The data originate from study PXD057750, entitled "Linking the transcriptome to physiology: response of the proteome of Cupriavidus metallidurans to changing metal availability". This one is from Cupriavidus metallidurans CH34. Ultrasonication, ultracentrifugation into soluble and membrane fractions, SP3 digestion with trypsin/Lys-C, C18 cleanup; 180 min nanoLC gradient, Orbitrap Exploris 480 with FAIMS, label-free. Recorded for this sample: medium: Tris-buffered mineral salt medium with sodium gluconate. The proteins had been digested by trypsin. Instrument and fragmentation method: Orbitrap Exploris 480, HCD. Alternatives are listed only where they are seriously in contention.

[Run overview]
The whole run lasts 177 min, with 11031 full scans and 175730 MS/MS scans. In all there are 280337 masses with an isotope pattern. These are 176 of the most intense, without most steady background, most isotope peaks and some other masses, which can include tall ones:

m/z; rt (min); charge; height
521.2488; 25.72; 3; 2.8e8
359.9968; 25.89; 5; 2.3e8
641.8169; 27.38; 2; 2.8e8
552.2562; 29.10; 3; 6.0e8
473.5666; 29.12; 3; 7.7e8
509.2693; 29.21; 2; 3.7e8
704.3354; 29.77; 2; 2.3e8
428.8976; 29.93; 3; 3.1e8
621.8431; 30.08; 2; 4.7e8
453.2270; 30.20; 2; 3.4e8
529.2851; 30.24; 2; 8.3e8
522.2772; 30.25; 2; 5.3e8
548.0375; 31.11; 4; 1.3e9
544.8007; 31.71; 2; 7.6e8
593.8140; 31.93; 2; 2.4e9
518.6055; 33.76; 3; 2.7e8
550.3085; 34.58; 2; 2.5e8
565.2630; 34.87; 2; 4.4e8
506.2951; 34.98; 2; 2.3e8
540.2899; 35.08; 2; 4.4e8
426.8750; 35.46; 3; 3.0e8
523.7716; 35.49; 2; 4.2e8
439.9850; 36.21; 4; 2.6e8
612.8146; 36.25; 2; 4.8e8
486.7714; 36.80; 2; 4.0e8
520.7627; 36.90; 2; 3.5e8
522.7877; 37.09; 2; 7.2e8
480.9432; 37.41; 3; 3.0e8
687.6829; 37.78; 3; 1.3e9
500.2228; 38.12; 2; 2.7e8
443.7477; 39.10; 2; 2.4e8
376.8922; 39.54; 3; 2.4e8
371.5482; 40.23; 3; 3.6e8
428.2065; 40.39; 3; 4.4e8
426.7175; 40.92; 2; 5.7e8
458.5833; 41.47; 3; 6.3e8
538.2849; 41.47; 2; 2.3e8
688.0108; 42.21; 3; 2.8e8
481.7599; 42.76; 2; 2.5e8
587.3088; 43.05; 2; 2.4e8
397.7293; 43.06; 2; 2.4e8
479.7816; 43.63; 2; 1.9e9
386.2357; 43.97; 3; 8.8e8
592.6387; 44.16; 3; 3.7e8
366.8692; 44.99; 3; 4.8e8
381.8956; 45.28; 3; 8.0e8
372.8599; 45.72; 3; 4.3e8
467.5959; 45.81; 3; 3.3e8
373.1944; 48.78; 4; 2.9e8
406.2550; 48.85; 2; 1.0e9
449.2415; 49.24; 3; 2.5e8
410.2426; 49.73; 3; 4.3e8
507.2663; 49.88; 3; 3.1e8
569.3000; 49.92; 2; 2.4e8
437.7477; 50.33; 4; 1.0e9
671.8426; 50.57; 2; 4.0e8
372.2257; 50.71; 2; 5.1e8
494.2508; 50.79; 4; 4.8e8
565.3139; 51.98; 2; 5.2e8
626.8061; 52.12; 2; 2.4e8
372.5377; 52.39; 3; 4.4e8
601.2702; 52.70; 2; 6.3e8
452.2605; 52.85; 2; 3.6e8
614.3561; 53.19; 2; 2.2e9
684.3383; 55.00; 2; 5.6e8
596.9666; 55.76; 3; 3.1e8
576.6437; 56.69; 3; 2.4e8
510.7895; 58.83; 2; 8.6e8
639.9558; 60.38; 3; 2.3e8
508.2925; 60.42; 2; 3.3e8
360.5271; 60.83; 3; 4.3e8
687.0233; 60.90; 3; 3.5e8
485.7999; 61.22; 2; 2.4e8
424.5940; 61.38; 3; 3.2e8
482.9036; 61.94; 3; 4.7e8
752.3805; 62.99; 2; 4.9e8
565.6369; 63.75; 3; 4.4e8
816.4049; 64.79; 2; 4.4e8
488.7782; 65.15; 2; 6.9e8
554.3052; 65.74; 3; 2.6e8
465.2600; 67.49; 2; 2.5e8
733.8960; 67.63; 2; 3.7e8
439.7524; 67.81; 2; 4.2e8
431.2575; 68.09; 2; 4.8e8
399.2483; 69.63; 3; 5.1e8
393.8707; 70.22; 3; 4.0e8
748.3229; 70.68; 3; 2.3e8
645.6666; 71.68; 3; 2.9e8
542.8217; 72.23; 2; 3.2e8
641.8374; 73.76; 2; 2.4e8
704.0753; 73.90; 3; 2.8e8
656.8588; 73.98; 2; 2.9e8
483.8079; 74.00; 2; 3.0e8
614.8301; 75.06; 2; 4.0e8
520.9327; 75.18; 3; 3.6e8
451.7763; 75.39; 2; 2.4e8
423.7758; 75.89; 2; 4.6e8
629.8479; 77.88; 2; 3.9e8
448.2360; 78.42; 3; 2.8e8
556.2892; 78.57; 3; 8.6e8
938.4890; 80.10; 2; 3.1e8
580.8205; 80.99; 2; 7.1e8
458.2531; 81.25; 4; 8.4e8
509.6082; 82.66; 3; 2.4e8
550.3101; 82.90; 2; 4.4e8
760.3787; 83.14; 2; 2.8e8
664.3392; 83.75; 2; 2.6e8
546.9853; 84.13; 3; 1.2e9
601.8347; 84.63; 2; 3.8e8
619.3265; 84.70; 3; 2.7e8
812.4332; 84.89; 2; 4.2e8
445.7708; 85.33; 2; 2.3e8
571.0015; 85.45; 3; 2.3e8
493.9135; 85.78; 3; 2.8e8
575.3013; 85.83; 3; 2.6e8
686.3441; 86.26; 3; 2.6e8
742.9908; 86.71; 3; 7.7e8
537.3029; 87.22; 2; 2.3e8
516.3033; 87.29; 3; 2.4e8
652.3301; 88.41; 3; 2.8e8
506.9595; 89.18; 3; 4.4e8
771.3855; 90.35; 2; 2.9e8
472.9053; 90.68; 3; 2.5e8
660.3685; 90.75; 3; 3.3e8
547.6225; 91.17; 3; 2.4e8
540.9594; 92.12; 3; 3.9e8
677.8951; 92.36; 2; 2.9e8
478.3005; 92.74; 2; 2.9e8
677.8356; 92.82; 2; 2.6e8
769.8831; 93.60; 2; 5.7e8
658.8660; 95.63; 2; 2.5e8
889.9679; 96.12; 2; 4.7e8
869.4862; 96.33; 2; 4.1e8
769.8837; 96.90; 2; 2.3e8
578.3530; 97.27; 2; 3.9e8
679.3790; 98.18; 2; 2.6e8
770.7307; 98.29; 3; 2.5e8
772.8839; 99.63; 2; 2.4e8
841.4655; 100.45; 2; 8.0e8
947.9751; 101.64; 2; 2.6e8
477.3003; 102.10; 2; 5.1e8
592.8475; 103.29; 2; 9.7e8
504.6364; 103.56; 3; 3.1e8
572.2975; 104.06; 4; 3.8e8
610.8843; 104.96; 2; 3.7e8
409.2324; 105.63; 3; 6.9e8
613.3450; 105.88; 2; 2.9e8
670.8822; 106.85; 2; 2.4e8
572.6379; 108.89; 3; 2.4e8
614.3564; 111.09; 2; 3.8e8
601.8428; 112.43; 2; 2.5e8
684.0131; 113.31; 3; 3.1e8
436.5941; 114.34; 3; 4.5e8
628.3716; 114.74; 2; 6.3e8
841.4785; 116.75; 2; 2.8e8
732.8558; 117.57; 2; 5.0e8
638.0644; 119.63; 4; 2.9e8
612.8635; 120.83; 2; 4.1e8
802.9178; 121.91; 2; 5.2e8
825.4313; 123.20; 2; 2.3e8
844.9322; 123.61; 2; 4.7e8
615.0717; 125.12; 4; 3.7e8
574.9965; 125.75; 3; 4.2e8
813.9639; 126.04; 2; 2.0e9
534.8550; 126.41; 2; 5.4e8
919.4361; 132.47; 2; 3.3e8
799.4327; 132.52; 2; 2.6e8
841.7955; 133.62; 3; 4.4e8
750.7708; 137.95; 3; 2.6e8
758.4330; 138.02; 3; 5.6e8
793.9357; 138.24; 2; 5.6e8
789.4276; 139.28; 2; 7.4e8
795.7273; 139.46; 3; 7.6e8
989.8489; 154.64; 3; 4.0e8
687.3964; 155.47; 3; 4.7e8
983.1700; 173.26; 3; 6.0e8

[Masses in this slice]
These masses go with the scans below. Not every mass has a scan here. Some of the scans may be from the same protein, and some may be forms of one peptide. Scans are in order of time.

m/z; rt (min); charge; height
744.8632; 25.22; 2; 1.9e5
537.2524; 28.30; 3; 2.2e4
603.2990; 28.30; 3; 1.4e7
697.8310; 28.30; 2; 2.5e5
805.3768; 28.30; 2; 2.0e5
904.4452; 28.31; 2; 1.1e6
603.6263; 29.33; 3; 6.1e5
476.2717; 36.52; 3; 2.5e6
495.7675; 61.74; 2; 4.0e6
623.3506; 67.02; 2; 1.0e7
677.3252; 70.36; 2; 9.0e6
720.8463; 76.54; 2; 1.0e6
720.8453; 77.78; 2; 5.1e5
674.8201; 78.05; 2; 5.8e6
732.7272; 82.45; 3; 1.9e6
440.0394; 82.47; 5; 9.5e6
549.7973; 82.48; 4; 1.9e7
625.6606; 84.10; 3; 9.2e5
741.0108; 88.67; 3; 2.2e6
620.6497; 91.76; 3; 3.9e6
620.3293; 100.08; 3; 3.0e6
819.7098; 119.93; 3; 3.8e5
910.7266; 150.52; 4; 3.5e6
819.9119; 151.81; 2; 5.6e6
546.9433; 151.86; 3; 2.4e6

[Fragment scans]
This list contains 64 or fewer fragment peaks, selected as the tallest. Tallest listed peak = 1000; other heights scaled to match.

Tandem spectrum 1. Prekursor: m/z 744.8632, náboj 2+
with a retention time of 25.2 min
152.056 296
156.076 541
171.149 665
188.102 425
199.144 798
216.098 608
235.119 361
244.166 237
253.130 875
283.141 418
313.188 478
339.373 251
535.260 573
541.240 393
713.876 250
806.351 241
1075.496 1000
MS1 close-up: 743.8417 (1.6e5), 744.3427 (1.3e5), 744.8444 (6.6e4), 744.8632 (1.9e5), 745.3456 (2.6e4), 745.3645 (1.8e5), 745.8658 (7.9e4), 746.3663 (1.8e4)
Ions assigned: 156.076 y1, 171.149 a2, 188.102 int(NT-CO), 199.144 b2, 216.098 int(NT), 235.119 y2-H2O, 253.130 y2, 283.141 int(PGQ), 313.188 b3, 535.260 y5, 541.240 int(PGQSGN), 1075.496 y11
Match: VVNTPGQSGNPANPH (0.90)

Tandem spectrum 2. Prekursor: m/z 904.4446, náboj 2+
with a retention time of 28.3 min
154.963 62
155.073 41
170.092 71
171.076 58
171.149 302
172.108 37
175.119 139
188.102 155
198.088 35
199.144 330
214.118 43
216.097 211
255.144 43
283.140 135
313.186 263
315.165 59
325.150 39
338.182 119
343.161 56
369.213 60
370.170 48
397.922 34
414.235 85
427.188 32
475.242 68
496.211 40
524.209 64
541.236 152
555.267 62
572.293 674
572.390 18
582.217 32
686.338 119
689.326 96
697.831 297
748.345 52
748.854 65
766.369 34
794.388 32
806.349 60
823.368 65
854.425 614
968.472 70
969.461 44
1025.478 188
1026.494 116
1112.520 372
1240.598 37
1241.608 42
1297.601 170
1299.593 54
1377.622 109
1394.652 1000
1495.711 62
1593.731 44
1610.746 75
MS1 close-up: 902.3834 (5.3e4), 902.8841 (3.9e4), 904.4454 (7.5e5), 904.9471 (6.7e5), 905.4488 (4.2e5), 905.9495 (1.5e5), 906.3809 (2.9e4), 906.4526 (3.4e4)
Relative to scan 1, this peptide measures about 319.16 Da heavier. Shared peaks include that scan's b2 and b3. Shifted by that mass: that scan's y1 to 475.242 (y3 here), y2 to 572.293 (y4 here), y5 to 854.425 (y7 here), y11 to 1394.652 (y13 here).
Ions assigned: 171.149 a2, 175.119 y1, 188.102 int(NT-CO), 198.088 int(NT-H2O), 199.144 b2, 214.118 int(VN), 216.097 int(NT), 283.140 int(PGQ), 313.186 b3, 315.165 int(VNT), 338.182 y2, 370.170 int(NTPG), 414.235 b4, 475.242 y3, 541.236 int(PGQSGN), 555.267 y4-NH3, 572.293 y4, 686.338 y5, 689.326 y13-NH3^2, 697.831 y13^2, 748.345 y14^2, 766.369 b8-NH3, 854.425 y7, 968.472 y8, 1025.478 y9, 1112.520 y10, 1297.601 y12, 1377.622 y13-NH3, 1394.652 y13, 1495.711 y14
Match: VVNTPGQSGNPANPHYR (0.99)

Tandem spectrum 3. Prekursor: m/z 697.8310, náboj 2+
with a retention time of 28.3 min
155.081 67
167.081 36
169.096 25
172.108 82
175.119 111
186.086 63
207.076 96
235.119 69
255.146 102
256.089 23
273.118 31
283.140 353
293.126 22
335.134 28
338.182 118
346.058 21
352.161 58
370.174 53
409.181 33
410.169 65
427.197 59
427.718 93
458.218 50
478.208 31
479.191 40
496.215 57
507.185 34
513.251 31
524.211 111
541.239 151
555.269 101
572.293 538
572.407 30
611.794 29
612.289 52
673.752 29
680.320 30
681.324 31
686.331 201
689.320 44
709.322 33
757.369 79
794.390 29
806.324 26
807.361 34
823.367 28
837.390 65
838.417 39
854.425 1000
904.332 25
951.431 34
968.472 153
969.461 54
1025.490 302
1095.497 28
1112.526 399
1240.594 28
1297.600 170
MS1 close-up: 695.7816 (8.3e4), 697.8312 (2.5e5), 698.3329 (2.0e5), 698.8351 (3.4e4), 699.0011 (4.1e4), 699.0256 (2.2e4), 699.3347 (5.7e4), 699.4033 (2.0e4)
Against scan 2, the neutral mass is about 413.23 Da lighter. The two peak together, so the shorter may have broken off the longer in the ion source. The peaks in common include that scan's y2, y4, y5, y7, y8, y9, y10 and y12.
Ions assigned: 155.081 b2, 169.096 int(PA), 175.119 y1, 186.086 int(GQ), 235.119 int(PH), 255.146 a3, 273.118 int(GQS), 283.140 b3, 338.182 y2, 352.161 b4-H2O, 370.174 b4, 409.181 b5-H2O, 410.169 b5-NH3, 427.197 b5, 427.718 y7^2, 458.218 y3-NH3, 513.251 y9^2, 524.211 b6-NH3, 541.239 b6, 555.269 y4-NH3, 572.293 y4, 611.794 y11-H2O^2, 612.289 y11-NH3^2, 686.331 y5, 689.320 precursor-NH3^2, 709.322 b8, 757.369 y6, 823.367 b9, 837.390 y7-NH3, 854.425 y7, 951.431 y8-NH3, 968.472 y8, 1025.490 y9, 1095.497 y10-NH3, 1112.526 y10, 1240.594 y11, 1297.600 y12
Match: PGQSGNPANPHYR (0.99)

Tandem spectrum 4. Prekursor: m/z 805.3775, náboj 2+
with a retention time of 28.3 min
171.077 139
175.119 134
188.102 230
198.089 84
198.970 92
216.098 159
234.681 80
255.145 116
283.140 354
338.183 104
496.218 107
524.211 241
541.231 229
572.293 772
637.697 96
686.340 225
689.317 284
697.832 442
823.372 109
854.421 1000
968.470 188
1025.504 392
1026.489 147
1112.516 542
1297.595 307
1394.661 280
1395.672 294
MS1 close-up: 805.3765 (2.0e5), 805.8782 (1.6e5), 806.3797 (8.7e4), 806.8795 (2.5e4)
Compared with scan 2, the neutral mass is about 198.13 Da lighter. The two peak together, so the shorter may have broken off the longer in the ion source. Recurring here: that scan's y4, y5, y7, y8, y10, y12, y13 and y13^2. Moved by the same mass: that scan's b4 to 216.098 (b2 here).
Ions assigned: 175.119 y1, 188.102 a2, 198.089 b2-H2O, 216.098 b2, 283.140 int(PGQ), 338.183 y2, 572.293 y4, 686.340 y5, 689.317 y13-NH3^2, 697.832 y13^2, 854.421 y7, 968.470 y8, 1025.504 y9, 1112.516 y10, 1297.595 y12, 1394.661 y13, 1395.672 y13 isotope
Match: NTPGQSGNPANPHYR (0.99)

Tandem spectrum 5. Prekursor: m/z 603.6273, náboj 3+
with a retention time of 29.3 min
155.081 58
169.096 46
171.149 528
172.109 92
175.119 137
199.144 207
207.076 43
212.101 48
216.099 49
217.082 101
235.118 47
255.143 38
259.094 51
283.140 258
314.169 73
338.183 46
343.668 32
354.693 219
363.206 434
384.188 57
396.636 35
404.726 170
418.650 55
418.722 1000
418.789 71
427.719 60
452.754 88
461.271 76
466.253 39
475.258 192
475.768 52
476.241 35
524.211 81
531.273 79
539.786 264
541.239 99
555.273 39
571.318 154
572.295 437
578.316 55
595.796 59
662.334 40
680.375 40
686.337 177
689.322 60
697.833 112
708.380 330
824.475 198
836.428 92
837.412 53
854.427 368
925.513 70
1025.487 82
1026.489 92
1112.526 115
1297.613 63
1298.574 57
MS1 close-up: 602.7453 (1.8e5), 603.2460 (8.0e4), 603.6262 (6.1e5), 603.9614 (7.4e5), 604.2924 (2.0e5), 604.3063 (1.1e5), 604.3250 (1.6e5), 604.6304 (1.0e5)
Compared with scan 2, the neutral mass is about 0.99 Da heavier. Shared peaks include that scan's y2, y4, y5, y7, y9, y10, y12 and y13^2. Moved by the same mass: that scan's b3 to 314.169.
Ions assigned: 171.149 a2, 175.119 y1, 199.144 b2, 283.140 int(PGQ), 314.169 b3, 338.183 y2, 343.668 y5^2, 384.188 int(TPGQ), 427.719 y7^2, 541.239 int(PGQSGN), 555.273 y4-NH3, 572.295 y4, 686.337 y5, 689.322 y13-NH3^2, 697.833 y13^2, 837.412 y7-NH3, 854.427 y7, 1025.487 y9, 1026.489 y9 isotope, 1112.526 y10, 1297.613 y12
Match: VVN[Deamidated]TPGQSGNPANPHYR (0.90)

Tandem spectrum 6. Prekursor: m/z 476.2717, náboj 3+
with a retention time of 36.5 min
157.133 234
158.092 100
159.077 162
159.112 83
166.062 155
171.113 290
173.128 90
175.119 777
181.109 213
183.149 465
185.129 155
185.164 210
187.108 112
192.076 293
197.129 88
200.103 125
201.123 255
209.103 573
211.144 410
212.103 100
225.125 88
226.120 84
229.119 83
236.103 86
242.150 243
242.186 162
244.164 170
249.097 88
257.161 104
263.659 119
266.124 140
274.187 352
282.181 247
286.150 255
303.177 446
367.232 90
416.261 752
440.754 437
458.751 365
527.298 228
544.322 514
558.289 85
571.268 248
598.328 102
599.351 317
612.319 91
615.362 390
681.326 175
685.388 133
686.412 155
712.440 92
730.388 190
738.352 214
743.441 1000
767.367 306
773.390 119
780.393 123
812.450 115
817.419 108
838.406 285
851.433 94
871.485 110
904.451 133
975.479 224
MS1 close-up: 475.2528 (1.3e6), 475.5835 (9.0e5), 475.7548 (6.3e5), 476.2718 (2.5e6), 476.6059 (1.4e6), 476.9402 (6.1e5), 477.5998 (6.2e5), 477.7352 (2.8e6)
Ions assigned: 158.092 y1-NH3, 175.119 y1, 242.186 b2, 282.181 int(PLA), 286.150 y2-NH3, 303.177 y2, 416.261 y3, 527.298 y4-NH3, 544.322 y4, 571.268 int(PLASSD), 598.328 y5-NH3, 615.362 y5, 730.388 y6, 812.450 b8, 817.419 y7, 904.451 y8, 975.479 y9
Match: LKPLASSDAQIQR (0.99)

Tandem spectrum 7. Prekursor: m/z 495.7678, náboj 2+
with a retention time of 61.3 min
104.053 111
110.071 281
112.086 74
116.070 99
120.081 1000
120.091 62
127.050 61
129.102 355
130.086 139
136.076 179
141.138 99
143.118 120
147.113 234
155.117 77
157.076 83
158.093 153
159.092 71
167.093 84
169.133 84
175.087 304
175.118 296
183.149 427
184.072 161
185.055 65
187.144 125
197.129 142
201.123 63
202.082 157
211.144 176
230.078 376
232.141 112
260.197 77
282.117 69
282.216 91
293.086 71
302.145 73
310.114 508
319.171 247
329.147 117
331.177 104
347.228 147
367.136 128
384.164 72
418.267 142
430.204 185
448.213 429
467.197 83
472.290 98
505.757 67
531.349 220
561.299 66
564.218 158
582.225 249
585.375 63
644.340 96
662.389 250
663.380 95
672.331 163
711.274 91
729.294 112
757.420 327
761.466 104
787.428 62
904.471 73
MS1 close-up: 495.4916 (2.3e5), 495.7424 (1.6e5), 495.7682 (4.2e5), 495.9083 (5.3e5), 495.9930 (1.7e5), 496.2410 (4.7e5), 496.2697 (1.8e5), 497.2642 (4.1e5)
Ions assigned: 104.053 imm. M, 129.102 y1-H2O, 130.086 y1-NH3, 147.113 y1, 201.123 y4-NH3^2, 202.082 a2, 230.078 b2, 260.197 y2, 329.147 b3, 347.228 y3, 418.267 y4, 531.349 y5, 662.389 y6, 761.466 y7
Match: NDVMLASLK (0.99)

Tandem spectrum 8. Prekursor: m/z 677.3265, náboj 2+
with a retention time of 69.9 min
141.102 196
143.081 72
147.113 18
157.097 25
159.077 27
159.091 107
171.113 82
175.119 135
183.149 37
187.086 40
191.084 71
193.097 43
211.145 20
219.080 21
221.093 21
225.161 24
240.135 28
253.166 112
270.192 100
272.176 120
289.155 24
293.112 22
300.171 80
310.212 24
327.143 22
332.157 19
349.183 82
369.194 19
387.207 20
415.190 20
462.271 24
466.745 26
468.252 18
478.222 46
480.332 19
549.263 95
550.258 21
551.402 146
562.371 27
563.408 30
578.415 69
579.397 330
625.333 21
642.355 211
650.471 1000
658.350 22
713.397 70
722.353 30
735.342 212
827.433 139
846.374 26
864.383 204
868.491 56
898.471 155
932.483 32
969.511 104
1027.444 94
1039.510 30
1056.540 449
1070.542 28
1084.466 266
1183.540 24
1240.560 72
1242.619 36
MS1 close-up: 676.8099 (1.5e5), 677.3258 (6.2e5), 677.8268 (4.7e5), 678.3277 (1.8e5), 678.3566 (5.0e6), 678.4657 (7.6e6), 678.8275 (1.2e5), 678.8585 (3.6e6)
Ions assigned: 159.091 imm. W, 171.113 b2, 175.119 y1, 332.157 y3-NH3, 349.183 y3, 478.222 y4, 549.263 y5, 735.342 y6, 846.374 y7-H2O, 864.383 y7, 1027.444 y8, 1084.466 y9, 1183.540 y10, 1240.560 y11
Match: LGVGYEWAESSR (0.99)

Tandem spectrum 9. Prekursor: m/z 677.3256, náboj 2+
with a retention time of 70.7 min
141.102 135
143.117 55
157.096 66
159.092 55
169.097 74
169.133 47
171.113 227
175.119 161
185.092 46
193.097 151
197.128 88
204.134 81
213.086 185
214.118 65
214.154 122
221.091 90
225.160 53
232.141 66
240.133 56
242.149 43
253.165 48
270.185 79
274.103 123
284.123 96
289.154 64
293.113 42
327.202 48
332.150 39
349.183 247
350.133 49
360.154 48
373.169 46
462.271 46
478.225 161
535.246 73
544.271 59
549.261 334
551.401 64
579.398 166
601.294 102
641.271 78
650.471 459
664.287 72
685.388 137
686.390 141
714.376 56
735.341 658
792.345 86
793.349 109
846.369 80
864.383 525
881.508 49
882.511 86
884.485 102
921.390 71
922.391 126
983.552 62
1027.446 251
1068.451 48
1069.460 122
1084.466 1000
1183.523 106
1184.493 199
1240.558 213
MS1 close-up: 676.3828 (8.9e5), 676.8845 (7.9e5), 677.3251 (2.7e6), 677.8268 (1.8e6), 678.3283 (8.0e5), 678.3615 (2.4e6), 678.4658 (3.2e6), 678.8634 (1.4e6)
Same precursor as scan 8. Shared peaks include scan 8's y3, y4, y5, y6, y7, y8, y9 and y11.
Ions assigned: 143.117 a2, 157.096 int(GV), 159.092 imm. W, 171.113 b2, 175.119 y1, 193.097 int(GY-CO), 214.118 int(GVG), 221.091 int(GY), 293.113 int(YE), 327.202 b4, 349.183 y3, 350.133 int(GYE), 478.225 y4, 549.261 y5, 601.294 b6-H2O, 735.341 y6, 846.369 y7-H2O, 864.383 y7, 1027.446 y8, 1084.466 y9, 1240.558 y11
Match: LGVGYEWAESSR (0.99)

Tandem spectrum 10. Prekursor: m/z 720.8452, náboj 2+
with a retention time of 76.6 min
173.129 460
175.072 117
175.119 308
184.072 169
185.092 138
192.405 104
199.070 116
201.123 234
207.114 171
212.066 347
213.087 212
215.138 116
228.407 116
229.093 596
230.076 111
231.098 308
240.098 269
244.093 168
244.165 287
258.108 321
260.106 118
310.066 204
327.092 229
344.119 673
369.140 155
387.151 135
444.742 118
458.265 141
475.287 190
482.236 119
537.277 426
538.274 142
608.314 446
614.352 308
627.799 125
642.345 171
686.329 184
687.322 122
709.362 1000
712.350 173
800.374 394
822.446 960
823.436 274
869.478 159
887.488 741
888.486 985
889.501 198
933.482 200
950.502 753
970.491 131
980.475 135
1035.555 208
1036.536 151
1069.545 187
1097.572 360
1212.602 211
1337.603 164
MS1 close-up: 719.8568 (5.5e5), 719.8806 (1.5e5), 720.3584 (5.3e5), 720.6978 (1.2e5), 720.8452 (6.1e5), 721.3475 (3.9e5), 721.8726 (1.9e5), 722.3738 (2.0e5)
Ions assigned: 175.119 y1, 212.066 b2-NH3, 215.138 int(LT), 229.093 b2, 230.076 int(ND), 327.092 b3-NH3, 344.119 b3, 537.277 y5, 608.314 y6, 709.362 y7, 822.446 y8, 933.482 y9-NH3, 950.502 y9, 1097.572 y10, 1212.602 y11
Match: NNDFQLTAGASFR (0.99)

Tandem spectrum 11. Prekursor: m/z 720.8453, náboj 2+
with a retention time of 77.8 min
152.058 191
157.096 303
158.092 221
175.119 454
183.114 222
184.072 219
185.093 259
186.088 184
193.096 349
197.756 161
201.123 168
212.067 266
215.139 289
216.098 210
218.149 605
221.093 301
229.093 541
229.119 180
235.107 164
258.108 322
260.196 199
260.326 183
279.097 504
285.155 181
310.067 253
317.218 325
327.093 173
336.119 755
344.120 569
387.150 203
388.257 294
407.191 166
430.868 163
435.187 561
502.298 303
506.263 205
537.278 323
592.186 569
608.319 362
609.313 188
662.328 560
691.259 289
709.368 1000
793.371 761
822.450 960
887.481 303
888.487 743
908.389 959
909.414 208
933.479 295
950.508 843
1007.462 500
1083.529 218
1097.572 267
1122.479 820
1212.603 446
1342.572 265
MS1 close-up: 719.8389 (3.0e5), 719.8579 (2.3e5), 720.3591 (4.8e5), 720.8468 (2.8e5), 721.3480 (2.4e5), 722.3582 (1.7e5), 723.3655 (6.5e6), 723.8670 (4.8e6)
The same precursor as scan 10. Recurring here: scan 10's y1, y5, y6, y7, y8, y9, y10 and y11.
Ions assigned: 158.092 y1-NH3, 175.119 y1, 212.067 b2-NH3, 216.098 int(GAS), 229.093 b2, 327.093 b3-NH3, 344.120 b3, 537.278 y5, 608.319 y6, 709.368 y7, 822.450 y8, 933.479 y9-NH3, 950.508 y9, 1097.572 y10, 1212.603 y11
Match: NNDFQLTAGASFR (0.99)

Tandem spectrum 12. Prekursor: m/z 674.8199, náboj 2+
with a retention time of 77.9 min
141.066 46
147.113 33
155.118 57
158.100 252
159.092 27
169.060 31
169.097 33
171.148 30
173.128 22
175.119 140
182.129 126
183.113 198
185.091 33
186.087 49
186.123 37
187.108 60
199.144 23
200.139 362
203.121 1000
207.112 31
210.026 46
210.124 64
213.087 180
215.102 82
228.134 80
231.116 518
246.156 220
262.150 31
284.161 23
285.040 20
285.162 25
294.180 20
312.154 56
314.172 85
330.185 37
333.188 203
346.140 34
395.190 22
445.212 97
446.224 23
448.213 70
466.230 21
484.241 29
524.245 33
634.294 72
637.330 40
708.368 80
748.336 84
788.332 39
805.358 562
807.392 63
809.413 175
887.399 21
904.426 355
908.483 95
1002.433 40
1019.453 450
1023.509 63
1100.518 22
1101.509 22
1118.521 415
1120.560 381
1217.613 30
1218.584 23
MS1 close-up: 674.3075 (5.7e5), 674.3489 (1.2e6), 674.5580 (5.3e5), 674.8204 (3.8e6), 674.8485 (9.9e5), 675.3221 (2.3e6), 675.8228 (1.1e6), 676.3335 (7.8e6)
Ions assigned: 159.092 imm. W, 171.148 int(VV-CO), 175.119 y1, 187.108 int(VD-CO), 199.144 int(VV), 203.121 a2, 215.102 int(VD), 231.116 b2, 262.150 y2, 314.172 int(VVD), 330.185 b3, 333.188 y3, 445.212 b4, 448.213 y4, 634.294 y5, 748.336 y6, 788.332 y7-NH3, 805.358 y7, 887.399 y8-NH3, 904.426 y8, 1002.433 y9-NH3, 1019.453 y9, 1100.518 y10-H2O, 1118.521 y10
Match: MVVDVGNWDASR (0.99)
Apparently also in the isolation window: QVPDVTAIYDAR (2+, m/z 674.35): 228.134 b2, 246.156 y2, 524.245 y4, 637.330 y5, 708.368 y6, 809.413 y7, 908.483 y8, 1023.509 y9, 1120.560 y10

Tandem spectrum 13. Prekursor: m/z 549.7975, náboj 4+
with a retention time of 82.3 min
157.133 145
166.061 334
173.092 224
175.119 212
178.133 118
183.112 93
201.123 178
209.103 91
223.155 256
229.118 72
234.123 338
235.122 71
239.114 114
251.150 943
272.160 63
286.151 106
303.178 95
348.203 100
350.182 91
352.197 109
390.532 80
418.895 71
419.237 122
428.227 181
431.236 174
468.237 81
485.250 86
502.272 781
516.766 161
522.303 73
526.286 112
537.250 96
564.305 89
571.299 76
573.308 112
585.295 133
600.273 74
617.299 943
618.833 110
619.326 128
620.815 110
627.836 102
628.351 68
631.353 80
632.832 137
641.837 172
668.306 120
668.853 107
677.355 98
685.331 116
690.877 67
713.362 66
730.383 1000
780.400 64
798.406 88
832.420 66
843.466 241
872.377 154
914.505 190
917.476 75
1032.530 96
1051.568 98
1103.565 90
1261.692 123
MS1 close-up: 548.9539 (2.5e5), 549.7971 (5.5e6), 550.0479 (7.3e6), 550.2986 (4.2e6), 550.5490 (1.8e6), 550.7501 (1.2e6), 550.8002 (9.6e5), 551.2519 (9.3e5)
Ions assigned: 173.092 int(TA), 175.119 y1, 201.123 int(LD-CO), 209.103 int(HA), 223.155 a2, 229.118 int(LD), 239.114 int(HT), 251.150 b2, 272.160 int(TAV), 286.151 y2-NH3, 303.178 y2, 348.203 int(HPL), 352.197 b3, 419.237 int(PLHA), 428.227 b11^3, 431.236 y3, 468.237 b8^2, 485.250 y4-NH3, 502.272 y4, 516.766 b9^2, 522.303 b5, 526.286 y9^2, 564.305 b10-H2O^2, 573.308 b10^2, 600.273 y5-NH3, 617.299 y5, 631.353 y11^2, 632.832 b11-H2O^2, 641.837 b11^2, 677.355 b12^2, 690.877 y12-H2O^2, 713.362 y6-NH3, 730.383 y6, 780.400 b7-H2O, 798.406 b7, 843.466 y7, 914.505 y8, 1032.530 b9, 1051.568 y9, 1261.692 y11
Match: LHTAVFEHPLHAILDAQQR (0.99)

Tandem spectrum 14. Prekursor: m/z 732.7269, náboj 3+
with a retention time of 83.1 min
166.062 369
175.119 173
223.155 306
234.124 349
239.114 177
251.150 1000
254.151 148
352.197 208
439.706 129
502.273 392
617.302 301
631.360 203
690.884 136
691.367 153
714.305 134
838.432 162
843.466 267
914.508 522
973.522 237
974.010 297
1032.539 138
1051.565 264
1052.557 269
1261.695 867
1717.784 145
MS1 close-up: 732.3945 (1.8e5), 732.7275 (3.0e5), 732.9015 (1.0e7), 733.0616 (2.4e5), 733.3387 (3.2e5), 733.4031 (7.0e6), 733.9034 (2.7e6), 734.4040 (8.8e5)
The same neutral mass as scan 13, at another charge. The peaks in common include scan 13's y1, y4, y5, y7, y8, y9, y11 and y11^2.
Ions assigned: 175.119 y1, 223.155 a2, 239.114 int(HT), 251.150 b2, 352.197 b3, 502.273 y4, 617.302 y5, 631.360 y11^2, 690.884 y12-H2O^2, 691.367 y12-NH3^2, 843.466 y7, 914.508 y8, 973.522 y17^2, 1032.539 b9, 1051.565 y9, 1261.695 y11
Match: LHTAVFEHPLHAILDAQQR (0.99)

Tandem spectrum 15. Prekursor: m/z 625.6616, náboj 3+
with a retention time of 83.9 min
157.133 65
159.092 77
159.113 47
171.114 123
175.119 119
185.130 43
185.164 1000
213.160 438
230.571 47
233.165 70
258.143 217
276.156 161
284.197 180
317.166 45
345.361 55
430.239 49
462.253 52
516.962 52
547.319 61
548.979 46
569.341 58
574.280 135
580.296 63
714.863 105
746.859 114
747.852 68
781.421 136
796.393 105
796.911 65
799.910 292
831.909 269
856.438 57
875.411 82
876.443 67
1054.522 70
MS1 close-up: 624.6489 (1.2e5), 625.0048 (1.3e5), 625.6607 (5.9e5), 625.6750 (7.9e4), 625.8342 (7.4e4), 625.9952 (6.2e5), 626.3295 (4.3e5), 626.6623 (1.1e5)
Ions assigned: 157.133 int(IA-CO), 159.092 imm. W, 171.114 int(AV), 185.130 int(IA), 185.164 a2, 213.160 b2, 258.143 y2-H2O, 276.156 y2, 284.197 b3, 462.253 y4, 714.863 y12-CH4SO^2, 746.859 y12^2, 796.393 y13^2, 799.910 y14-CH4SO^2, 831.909 y14^2
Match: VIAVLERPDSWM[Oxidation]SVEK (0.90)

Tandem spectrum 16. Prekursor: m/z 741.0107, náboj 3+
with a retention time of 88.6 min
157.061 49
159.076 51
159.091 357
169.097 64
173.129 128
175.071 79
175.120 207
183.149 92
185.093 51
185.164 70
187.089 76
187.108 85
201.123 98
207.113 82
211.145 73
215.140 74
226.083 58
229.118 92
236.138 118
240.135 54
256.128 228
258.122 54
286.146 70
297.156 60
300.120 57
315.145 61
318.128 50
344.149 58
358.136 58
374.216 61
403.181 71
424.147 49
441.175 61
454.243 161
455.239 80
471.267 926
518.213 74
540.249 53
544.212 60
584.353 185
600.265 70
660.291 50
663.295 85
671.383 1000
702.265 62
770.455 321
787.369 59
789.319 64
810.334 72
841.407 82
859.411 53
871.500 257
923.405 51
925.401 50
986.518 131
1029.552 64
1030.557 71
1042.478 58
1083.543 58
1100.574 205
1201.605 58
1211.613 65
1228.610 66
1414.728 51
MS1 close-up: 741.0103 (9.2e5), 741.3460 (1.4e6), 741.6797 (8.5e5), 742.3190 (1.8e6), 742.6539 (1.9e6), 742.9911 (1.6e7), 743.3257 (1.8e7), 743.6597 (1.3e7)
Ions assigned: 157.061 b2-H2O, 159.091 imm. W, 169.097 int(PA), 173.129 int(TV-CO), 175.071 b2, 175.120 y1, 183.149 int(LP-CO), 187.108 int(SV), 201.123 int(TV), 211.145 int(LP), 229.118 int(VE), 236.138 y4^2, 256.128 b3-H2O, 258.122 int(AW), 286.146 y2-NH3, 297.156 int(PAQ), 315.145 int(WQ), 358.136 int(QND), 374.216 y3, 403.181 b4, 454.243 y4-NH3, 471.267 y4, 518.213 b5, 544.212 int(WQND), 584.353 y5, 671.383 y6, 770.455 y7, 789.319 b8-H2O, 871.500 y8, 986.518 y9, 1083.543 y10-NH3, 1100.574 y10, 1211.613 y11-NH3, 1228.610 y11, 1414.728 y12
Match: SSVEDSMAWQNDTVSLPAQR (0.99)
Apparently also in the isolation window: IM[Oxidation]HMALQIGDAVIM[Oxidation]GSDGEAK (3+, m/z 740.35): 600.265 b5, 663.295 y7, 810.334 y8, 841.407 b7

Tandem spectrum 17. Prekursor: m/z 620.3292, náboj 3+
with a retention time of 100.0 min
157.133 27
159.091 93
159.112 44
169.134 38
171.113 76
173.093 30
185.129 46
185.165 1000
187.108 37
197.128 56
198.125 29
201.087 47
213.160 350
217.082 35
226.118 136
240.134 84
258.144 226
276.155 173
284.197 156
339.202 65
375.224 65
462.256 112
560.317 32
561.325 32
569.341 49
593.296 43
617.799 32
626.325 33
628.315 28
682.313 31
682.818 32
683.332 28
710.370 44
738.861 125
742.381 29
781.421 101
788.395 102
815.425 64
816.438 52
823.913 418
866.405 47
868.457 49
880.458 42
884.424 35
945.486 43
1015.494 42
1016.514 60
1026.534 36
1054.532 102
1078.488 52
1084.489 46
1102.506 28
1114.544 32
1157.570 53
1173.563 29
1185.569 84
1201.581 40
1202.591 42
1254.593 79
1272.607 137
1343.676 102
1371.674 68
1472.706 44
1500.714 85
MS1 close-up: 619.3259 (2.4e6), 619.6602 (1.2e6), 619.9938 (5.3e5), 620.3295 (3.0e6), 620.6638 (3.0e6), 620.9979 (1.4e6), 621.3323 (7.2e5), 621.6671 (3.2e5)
Against scan 15, the neutral mass is about 16.00 Da lighter. The peaks in common include that scan's b2, b3, y2 and y4. Moved by the same mass, divided by the ion's charge: that scan's y12^2 to 738.861, y13^2 to 788.395, y14^2 to 823.913.
Ions assigned: 157.133 int(IA-CO), 159.091 imm. W, 159.112 int(SV-CO), 171.113 int(AV), 185.129 int(IA), 185.165 a2, 187.108 int(SV), 213.160 b2, 258.144 y2-H2O, 276.155 y2, 284.197 b3, 375.224 y3, 462.256 y4, 593.296 y5, 617.799 y10^2, 682.313 y11^2, 682.818 y11^2 isotope, 738.861 y12^2, 788.395 y13^2, 823.913 y14^2, 866.405 y7, 880.458 y15^2, 1078.488 y9
Match: VIAVLERPDSWMSVEK (0.99)

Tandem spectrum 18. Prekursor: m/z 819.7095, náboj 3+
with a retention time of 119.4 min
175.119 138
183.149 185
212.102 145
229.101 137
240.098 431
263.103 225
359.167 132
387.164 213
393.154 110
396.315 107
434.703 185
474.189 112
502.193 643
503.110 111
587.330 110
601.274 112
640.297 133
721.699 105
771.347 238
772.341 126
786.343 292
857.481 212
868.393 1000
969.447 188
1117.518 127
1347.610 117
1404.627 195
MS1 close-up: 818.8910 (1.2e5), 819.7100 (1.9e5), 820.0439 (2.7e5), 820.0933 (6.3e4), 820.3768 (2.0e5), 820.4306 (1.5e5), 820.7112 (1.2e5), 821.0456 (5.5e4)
Ions assigned: 175.119 y1, 212.102 a2, 229.101 int(PM), 240.098 b2, 263.103 int(FD), 359.167 a3, 387.164 b3, 434.703 y7^2, 502.193 b4, 640.297 y5, 771.347 y6, 786.343 b7, 868.393 y7, 969.447 y8, 1347.610 y12, 1404.627 y13
Match: [Gln->pyro-Glu]-QQFDVNAGPIGGSSFTPMNTSYR (0.99)

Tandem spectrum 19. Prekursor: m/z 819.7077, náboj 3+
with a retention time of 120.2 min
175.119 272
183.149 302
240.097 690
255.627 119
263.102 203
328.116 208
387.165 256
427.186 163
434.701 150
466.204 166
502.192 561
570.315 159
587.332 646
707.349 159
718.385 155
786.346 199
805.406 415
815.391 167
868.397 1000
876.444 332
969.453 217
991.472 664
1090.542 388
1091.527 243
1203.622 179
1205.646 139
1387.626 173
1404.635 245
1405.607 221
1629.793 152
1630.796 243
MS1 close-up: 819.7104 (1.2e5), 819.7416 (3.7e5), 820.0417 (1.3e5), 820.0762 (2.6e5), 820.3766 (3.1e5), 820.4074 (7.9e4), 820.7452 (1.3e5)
The same precursor as scan 18. Recurring here: scan 18's b3, b4, b7, y1, y7, y7^2, y8 and y13.
Ions assigned: 175.119 y1, 240.097 b2, 387.165 b3, 434.701 y7^2, 502.192 b4, 786.346 b7, 868.397 y7, 969.453 y8, 1404.635 y13
Match: [Gln->pyro-Glu]-QQFDVNAGPIGGSSFTPMNTSYR (0.90)

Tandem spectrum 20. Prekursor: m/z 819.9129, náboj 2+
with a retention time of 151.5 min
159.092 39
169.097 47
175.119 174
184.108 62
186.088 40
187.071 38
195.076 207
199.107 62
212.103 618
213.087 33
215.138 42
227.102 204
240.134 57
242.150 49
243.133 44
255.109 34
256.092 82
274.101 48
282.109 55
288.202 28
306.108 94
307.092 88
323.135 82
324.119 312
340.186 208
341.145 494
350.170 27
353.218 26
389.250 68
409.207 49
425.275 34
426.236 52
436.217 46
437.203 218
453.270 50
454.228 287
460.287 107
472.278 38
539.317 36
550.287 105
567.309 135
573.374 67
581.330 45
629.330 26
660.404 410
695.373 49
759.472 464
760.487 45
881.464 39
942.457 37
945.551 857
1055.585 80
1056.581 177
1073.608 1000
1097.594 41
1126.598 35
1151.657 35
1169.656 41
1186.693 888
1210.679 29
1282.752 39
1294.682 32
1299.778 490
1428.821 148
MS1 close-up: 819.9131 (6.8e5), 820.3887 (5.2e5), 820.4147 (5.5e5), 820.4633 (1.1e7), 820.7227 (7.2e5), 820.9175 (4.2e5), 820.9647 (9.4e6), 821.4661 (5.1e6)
Ions assigned: 159.092 imm. W, 187.071 b2, 256.092 b3-H2O, 274.101 b3, 942.457 y7, 1126.598 y9, 1294.682 y11
Match: ADSAPAALFEVWFSK (0.55)
Apparently also in the isolation window: NPELLQWVSLATLR (2+, m/z 820.46): 175.119 y1, 212.103 b2, 288.202 y2, 341.145 b3, 389.250 y3, 454.228 b4, 460.287 y4, 567.309 b5, 573.374 y5, 660.404 y6, 695.373 b6, 759.472 y7, 945.551 y8, 1073.608 y9, 1186.693 y10, 1299.778 y11, 1428.821 y12

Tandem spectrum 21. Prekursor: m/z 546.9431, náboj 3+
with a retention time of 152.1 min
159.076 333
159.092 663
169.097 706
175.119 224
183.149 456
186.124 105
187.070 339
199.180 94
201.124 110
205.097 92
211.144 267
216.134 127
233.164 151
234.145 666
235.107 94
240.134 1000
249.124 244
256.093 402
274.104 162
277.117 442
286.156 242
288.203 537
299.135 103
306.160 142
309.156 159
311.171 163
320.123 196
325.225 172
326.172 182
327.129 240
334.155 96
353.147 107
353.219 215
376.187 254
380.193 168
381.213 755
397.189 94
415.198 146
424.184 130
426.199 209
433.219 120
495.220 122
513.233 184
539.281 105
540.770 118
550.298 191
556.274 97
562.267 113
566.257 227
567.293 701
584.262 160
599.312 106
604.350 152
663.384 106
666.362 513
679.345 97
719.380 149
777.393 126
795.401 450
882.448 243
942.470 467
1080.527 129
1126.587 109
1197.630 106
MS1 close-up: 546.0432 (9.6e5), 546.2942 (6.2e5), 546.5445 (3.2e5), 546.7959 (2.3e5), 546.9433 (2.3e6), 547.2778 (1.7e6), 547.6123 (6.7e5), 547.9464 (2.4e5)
Ions assigned: 159.076 a2, 159.092 imm. W, 169.097 int(AP), 187.070 b2, 216.134 y2-H2O, 234.145 y2, 235.107 int(FS), 240.134 int(APA), 249.124 int(FE-CO), 256.093 b3-H2O, 274.104 b3, 277.117 int(FE), 286.156 int(VW), 306.160 int(WF-CO), 311.171 int(APAA), 327.129 b4-H2O, 334.155 int(WF), 353.219 int(PAAL), 376.187 int(FEV), 381.213 y3, 397.189 int(EVW-H2O), 415.198 int(EVW), 424.184 b5-H2O, 433.219 int(VWF), 495.220 b6-H2O, 513.233 b6, 556.274 a7, 562.267 int(FEVW), 566.257 b7-H2O, 567.293 y4, 584.262 b7, 599.312 y10^2, 666.362 y5, 679.345 b8-H2O, 777.393 y6-H2O, 795.401 y6, 942.470 y7, 1126.587 y9, 1197.630 y10
Match: ADSAPAALFEVWFSK (0.99)

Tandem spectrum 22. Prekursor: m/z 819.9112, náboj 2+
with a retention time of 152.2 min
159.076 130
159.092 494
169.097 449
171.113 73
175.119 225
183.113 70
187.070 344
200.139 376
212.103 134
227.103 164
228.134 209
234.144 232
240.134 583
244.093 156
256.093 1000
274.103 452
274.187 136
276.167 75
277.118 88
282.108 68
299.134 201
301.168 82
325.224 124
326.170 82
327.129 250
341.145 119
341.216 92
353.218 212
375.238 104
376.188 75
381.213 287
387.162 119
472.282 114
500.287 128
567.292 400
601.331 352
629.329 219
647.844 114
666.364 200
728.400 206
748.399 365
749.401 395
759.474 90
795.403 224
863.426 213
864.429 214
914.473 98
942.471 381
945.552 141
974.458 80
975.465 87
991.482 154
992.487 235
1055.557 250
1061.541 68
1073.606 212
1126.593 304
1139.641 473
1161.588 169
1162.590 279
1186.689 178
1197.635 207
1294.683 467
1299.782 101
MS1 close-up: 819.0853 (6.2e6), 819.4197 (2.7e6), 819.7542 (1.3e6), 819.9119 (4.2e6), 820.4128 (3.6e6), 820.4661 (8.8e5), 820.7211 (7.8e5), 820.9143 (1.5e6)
The same neutral mass as scan 21, in a different charge state and at about the same time. The peaks in common include that scan's y2, y3, y4, y5, y6, y7, y9 and y10.
Ions assigned: 159.076 a2, 159.092 imm. W, 169.097 int(AP), 187.070 b2, 234.144 y2, 240.134 int(APA), 256.093 b3-H2O, 274.103 b3, 277.118 int(FE), 327.129 b4-H2O, 353.218 int(PAAL), 376.188 int(FEV), 381.213 y3, 500.287 int(PAALF), 567.292 y4, 629.329 int(PAALFE), 647.844 y11^2, 666.364 y5, 795.403 y6, 942.471 y7, 1055.557 y8, 1126.593 y9, 1197.635 y10, 1294.683 y11
Match: ADSAPAALFEVWFSK (0.99)
Apparently also in the isolation window: NLLGFYEAGDLVGIQDFPEVTR (3+, m/z 818.42): 175.119 y1, 228.134 b2, 276.167 y2, 341.216 b3, 375.238 y3, 601.331 y5, 748.399 y6, 863.426 y7, 991.482 y8, 1161.588 y10

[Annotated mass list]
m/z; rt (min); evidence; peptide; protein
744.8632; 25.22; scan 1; VVNTPGQSGNPANPH; Penicillin amidase (Peptidase S45) (Q1LBI2)
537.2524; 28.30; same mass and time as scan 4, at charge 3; NTPGQSGNPANPHYR; Penicillin amidase (Peptidase S45) (Q1LBI2)
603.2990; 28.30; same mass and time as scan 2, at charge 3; VVNTPGQSGNPANPHYR; Penicillin amidase (Peptidase S45) (Q1LBI2)
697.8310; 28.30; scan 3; PGQSGNPANPHYR; Penicillin amidase (Peptidase S45) (Q1LBI2)
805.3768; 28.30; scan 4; NTPGQSGNPANPHYR; Penicillin amidase (Peptidase S45) (Q1LBI2)
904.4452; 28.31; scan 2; VVNTPGQSGNPANPHYR; Penicillin amidase (Peptidase S45) (Q1LBI2)
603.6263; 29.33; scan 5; VVN[Deamidated]TPGQSGNPANPHYR; Penicillin amidase (Peptidase S45) (Q1LBI2)
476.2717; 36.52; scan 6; LKPLASSDAQIQR; Penicillin amidase (Peptidase S45) (Q1LBI2)
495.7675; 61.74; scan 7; NDVMLASLK; Penicillin amidase (Peptidase S45) (Q1LBI2)
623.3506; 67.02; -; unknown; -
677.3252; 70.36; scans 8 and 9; LGVGYEWAESSR; Penicillin amidase (Peptidase S45) (Q1LBI2)
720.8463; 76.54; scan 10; NNDFQLTAGASFR; Penicillin amidase (Peptidase S45) (Q1LBI2)
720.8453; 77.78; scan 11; NNDFQLTAGASFR; Penicillin amidase (Peptidase S45) (Q1LBI2)
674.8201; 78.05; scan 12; MVVDVGNWDASR; Penicillin amidase (Peptidase S45) (Q1LBI2)
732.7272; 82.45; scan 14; LHTAVFEHPLHAILDAQQR; Penicillin amidase (Peptidase S45) (Q1LBI2)
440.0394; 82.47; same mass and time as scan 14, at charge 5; LHTAVFEHPLHAILDAQQR; Penicillin amidase (Peptidase S45) (Q1LBI2)
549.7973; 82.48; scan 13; LHTAVFEHPLHAILDAQQR; Penicillin amidase (Peptidase S45) (Q1LBI2)
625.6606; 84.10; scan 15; VIAVLERPDSWM[Oxidation]SVEK; Penicillin amidase (Peptidase S45) (Q1LBI2)
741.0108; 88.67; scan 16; SSVEDSMAWQNDTVSLPAQR; Penicillin amidase (Peptidase S45) (Q1LBI2)
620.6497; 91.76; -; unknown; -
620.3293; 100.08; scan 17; VIAVLERPDSWMSVEK; Penicillin amidase (Peptidase S45) (Q1LBI2)
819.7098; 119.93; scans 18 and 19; [Gln->pyro-Glu]-QQFDVNAGPIGGSSFTPMNTSYR; Penicillin amidase (Peptidase S45) (Q1LBI2)
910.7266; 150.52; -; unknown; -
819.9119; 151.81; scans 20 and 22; ADSAPAALFEVWFSK; Penicillin amidase (Peptidase S45) (Q1LBI2)
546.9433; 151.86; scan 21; ADSAPAALFEVWFSK; Penicillin amidase (Peptidase S45) (Q1LBI2)

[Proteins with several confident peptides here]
- Scans 1, 2, 3, 4, 5, 6, 7, 8, 9, 10, 11, 12, 13, 14, 15, 16, 17, 18, 19, 21 and 22: 14 peptides of Penicillin amidase (Peptidase S45) (Rmet_5635, Q1LBI2). These scans cover residues 532-543, 557-576, 581-593, 607-621, 648-663, 665-673 and 695-778 of its 812 residues. Scan 20 may belong here too.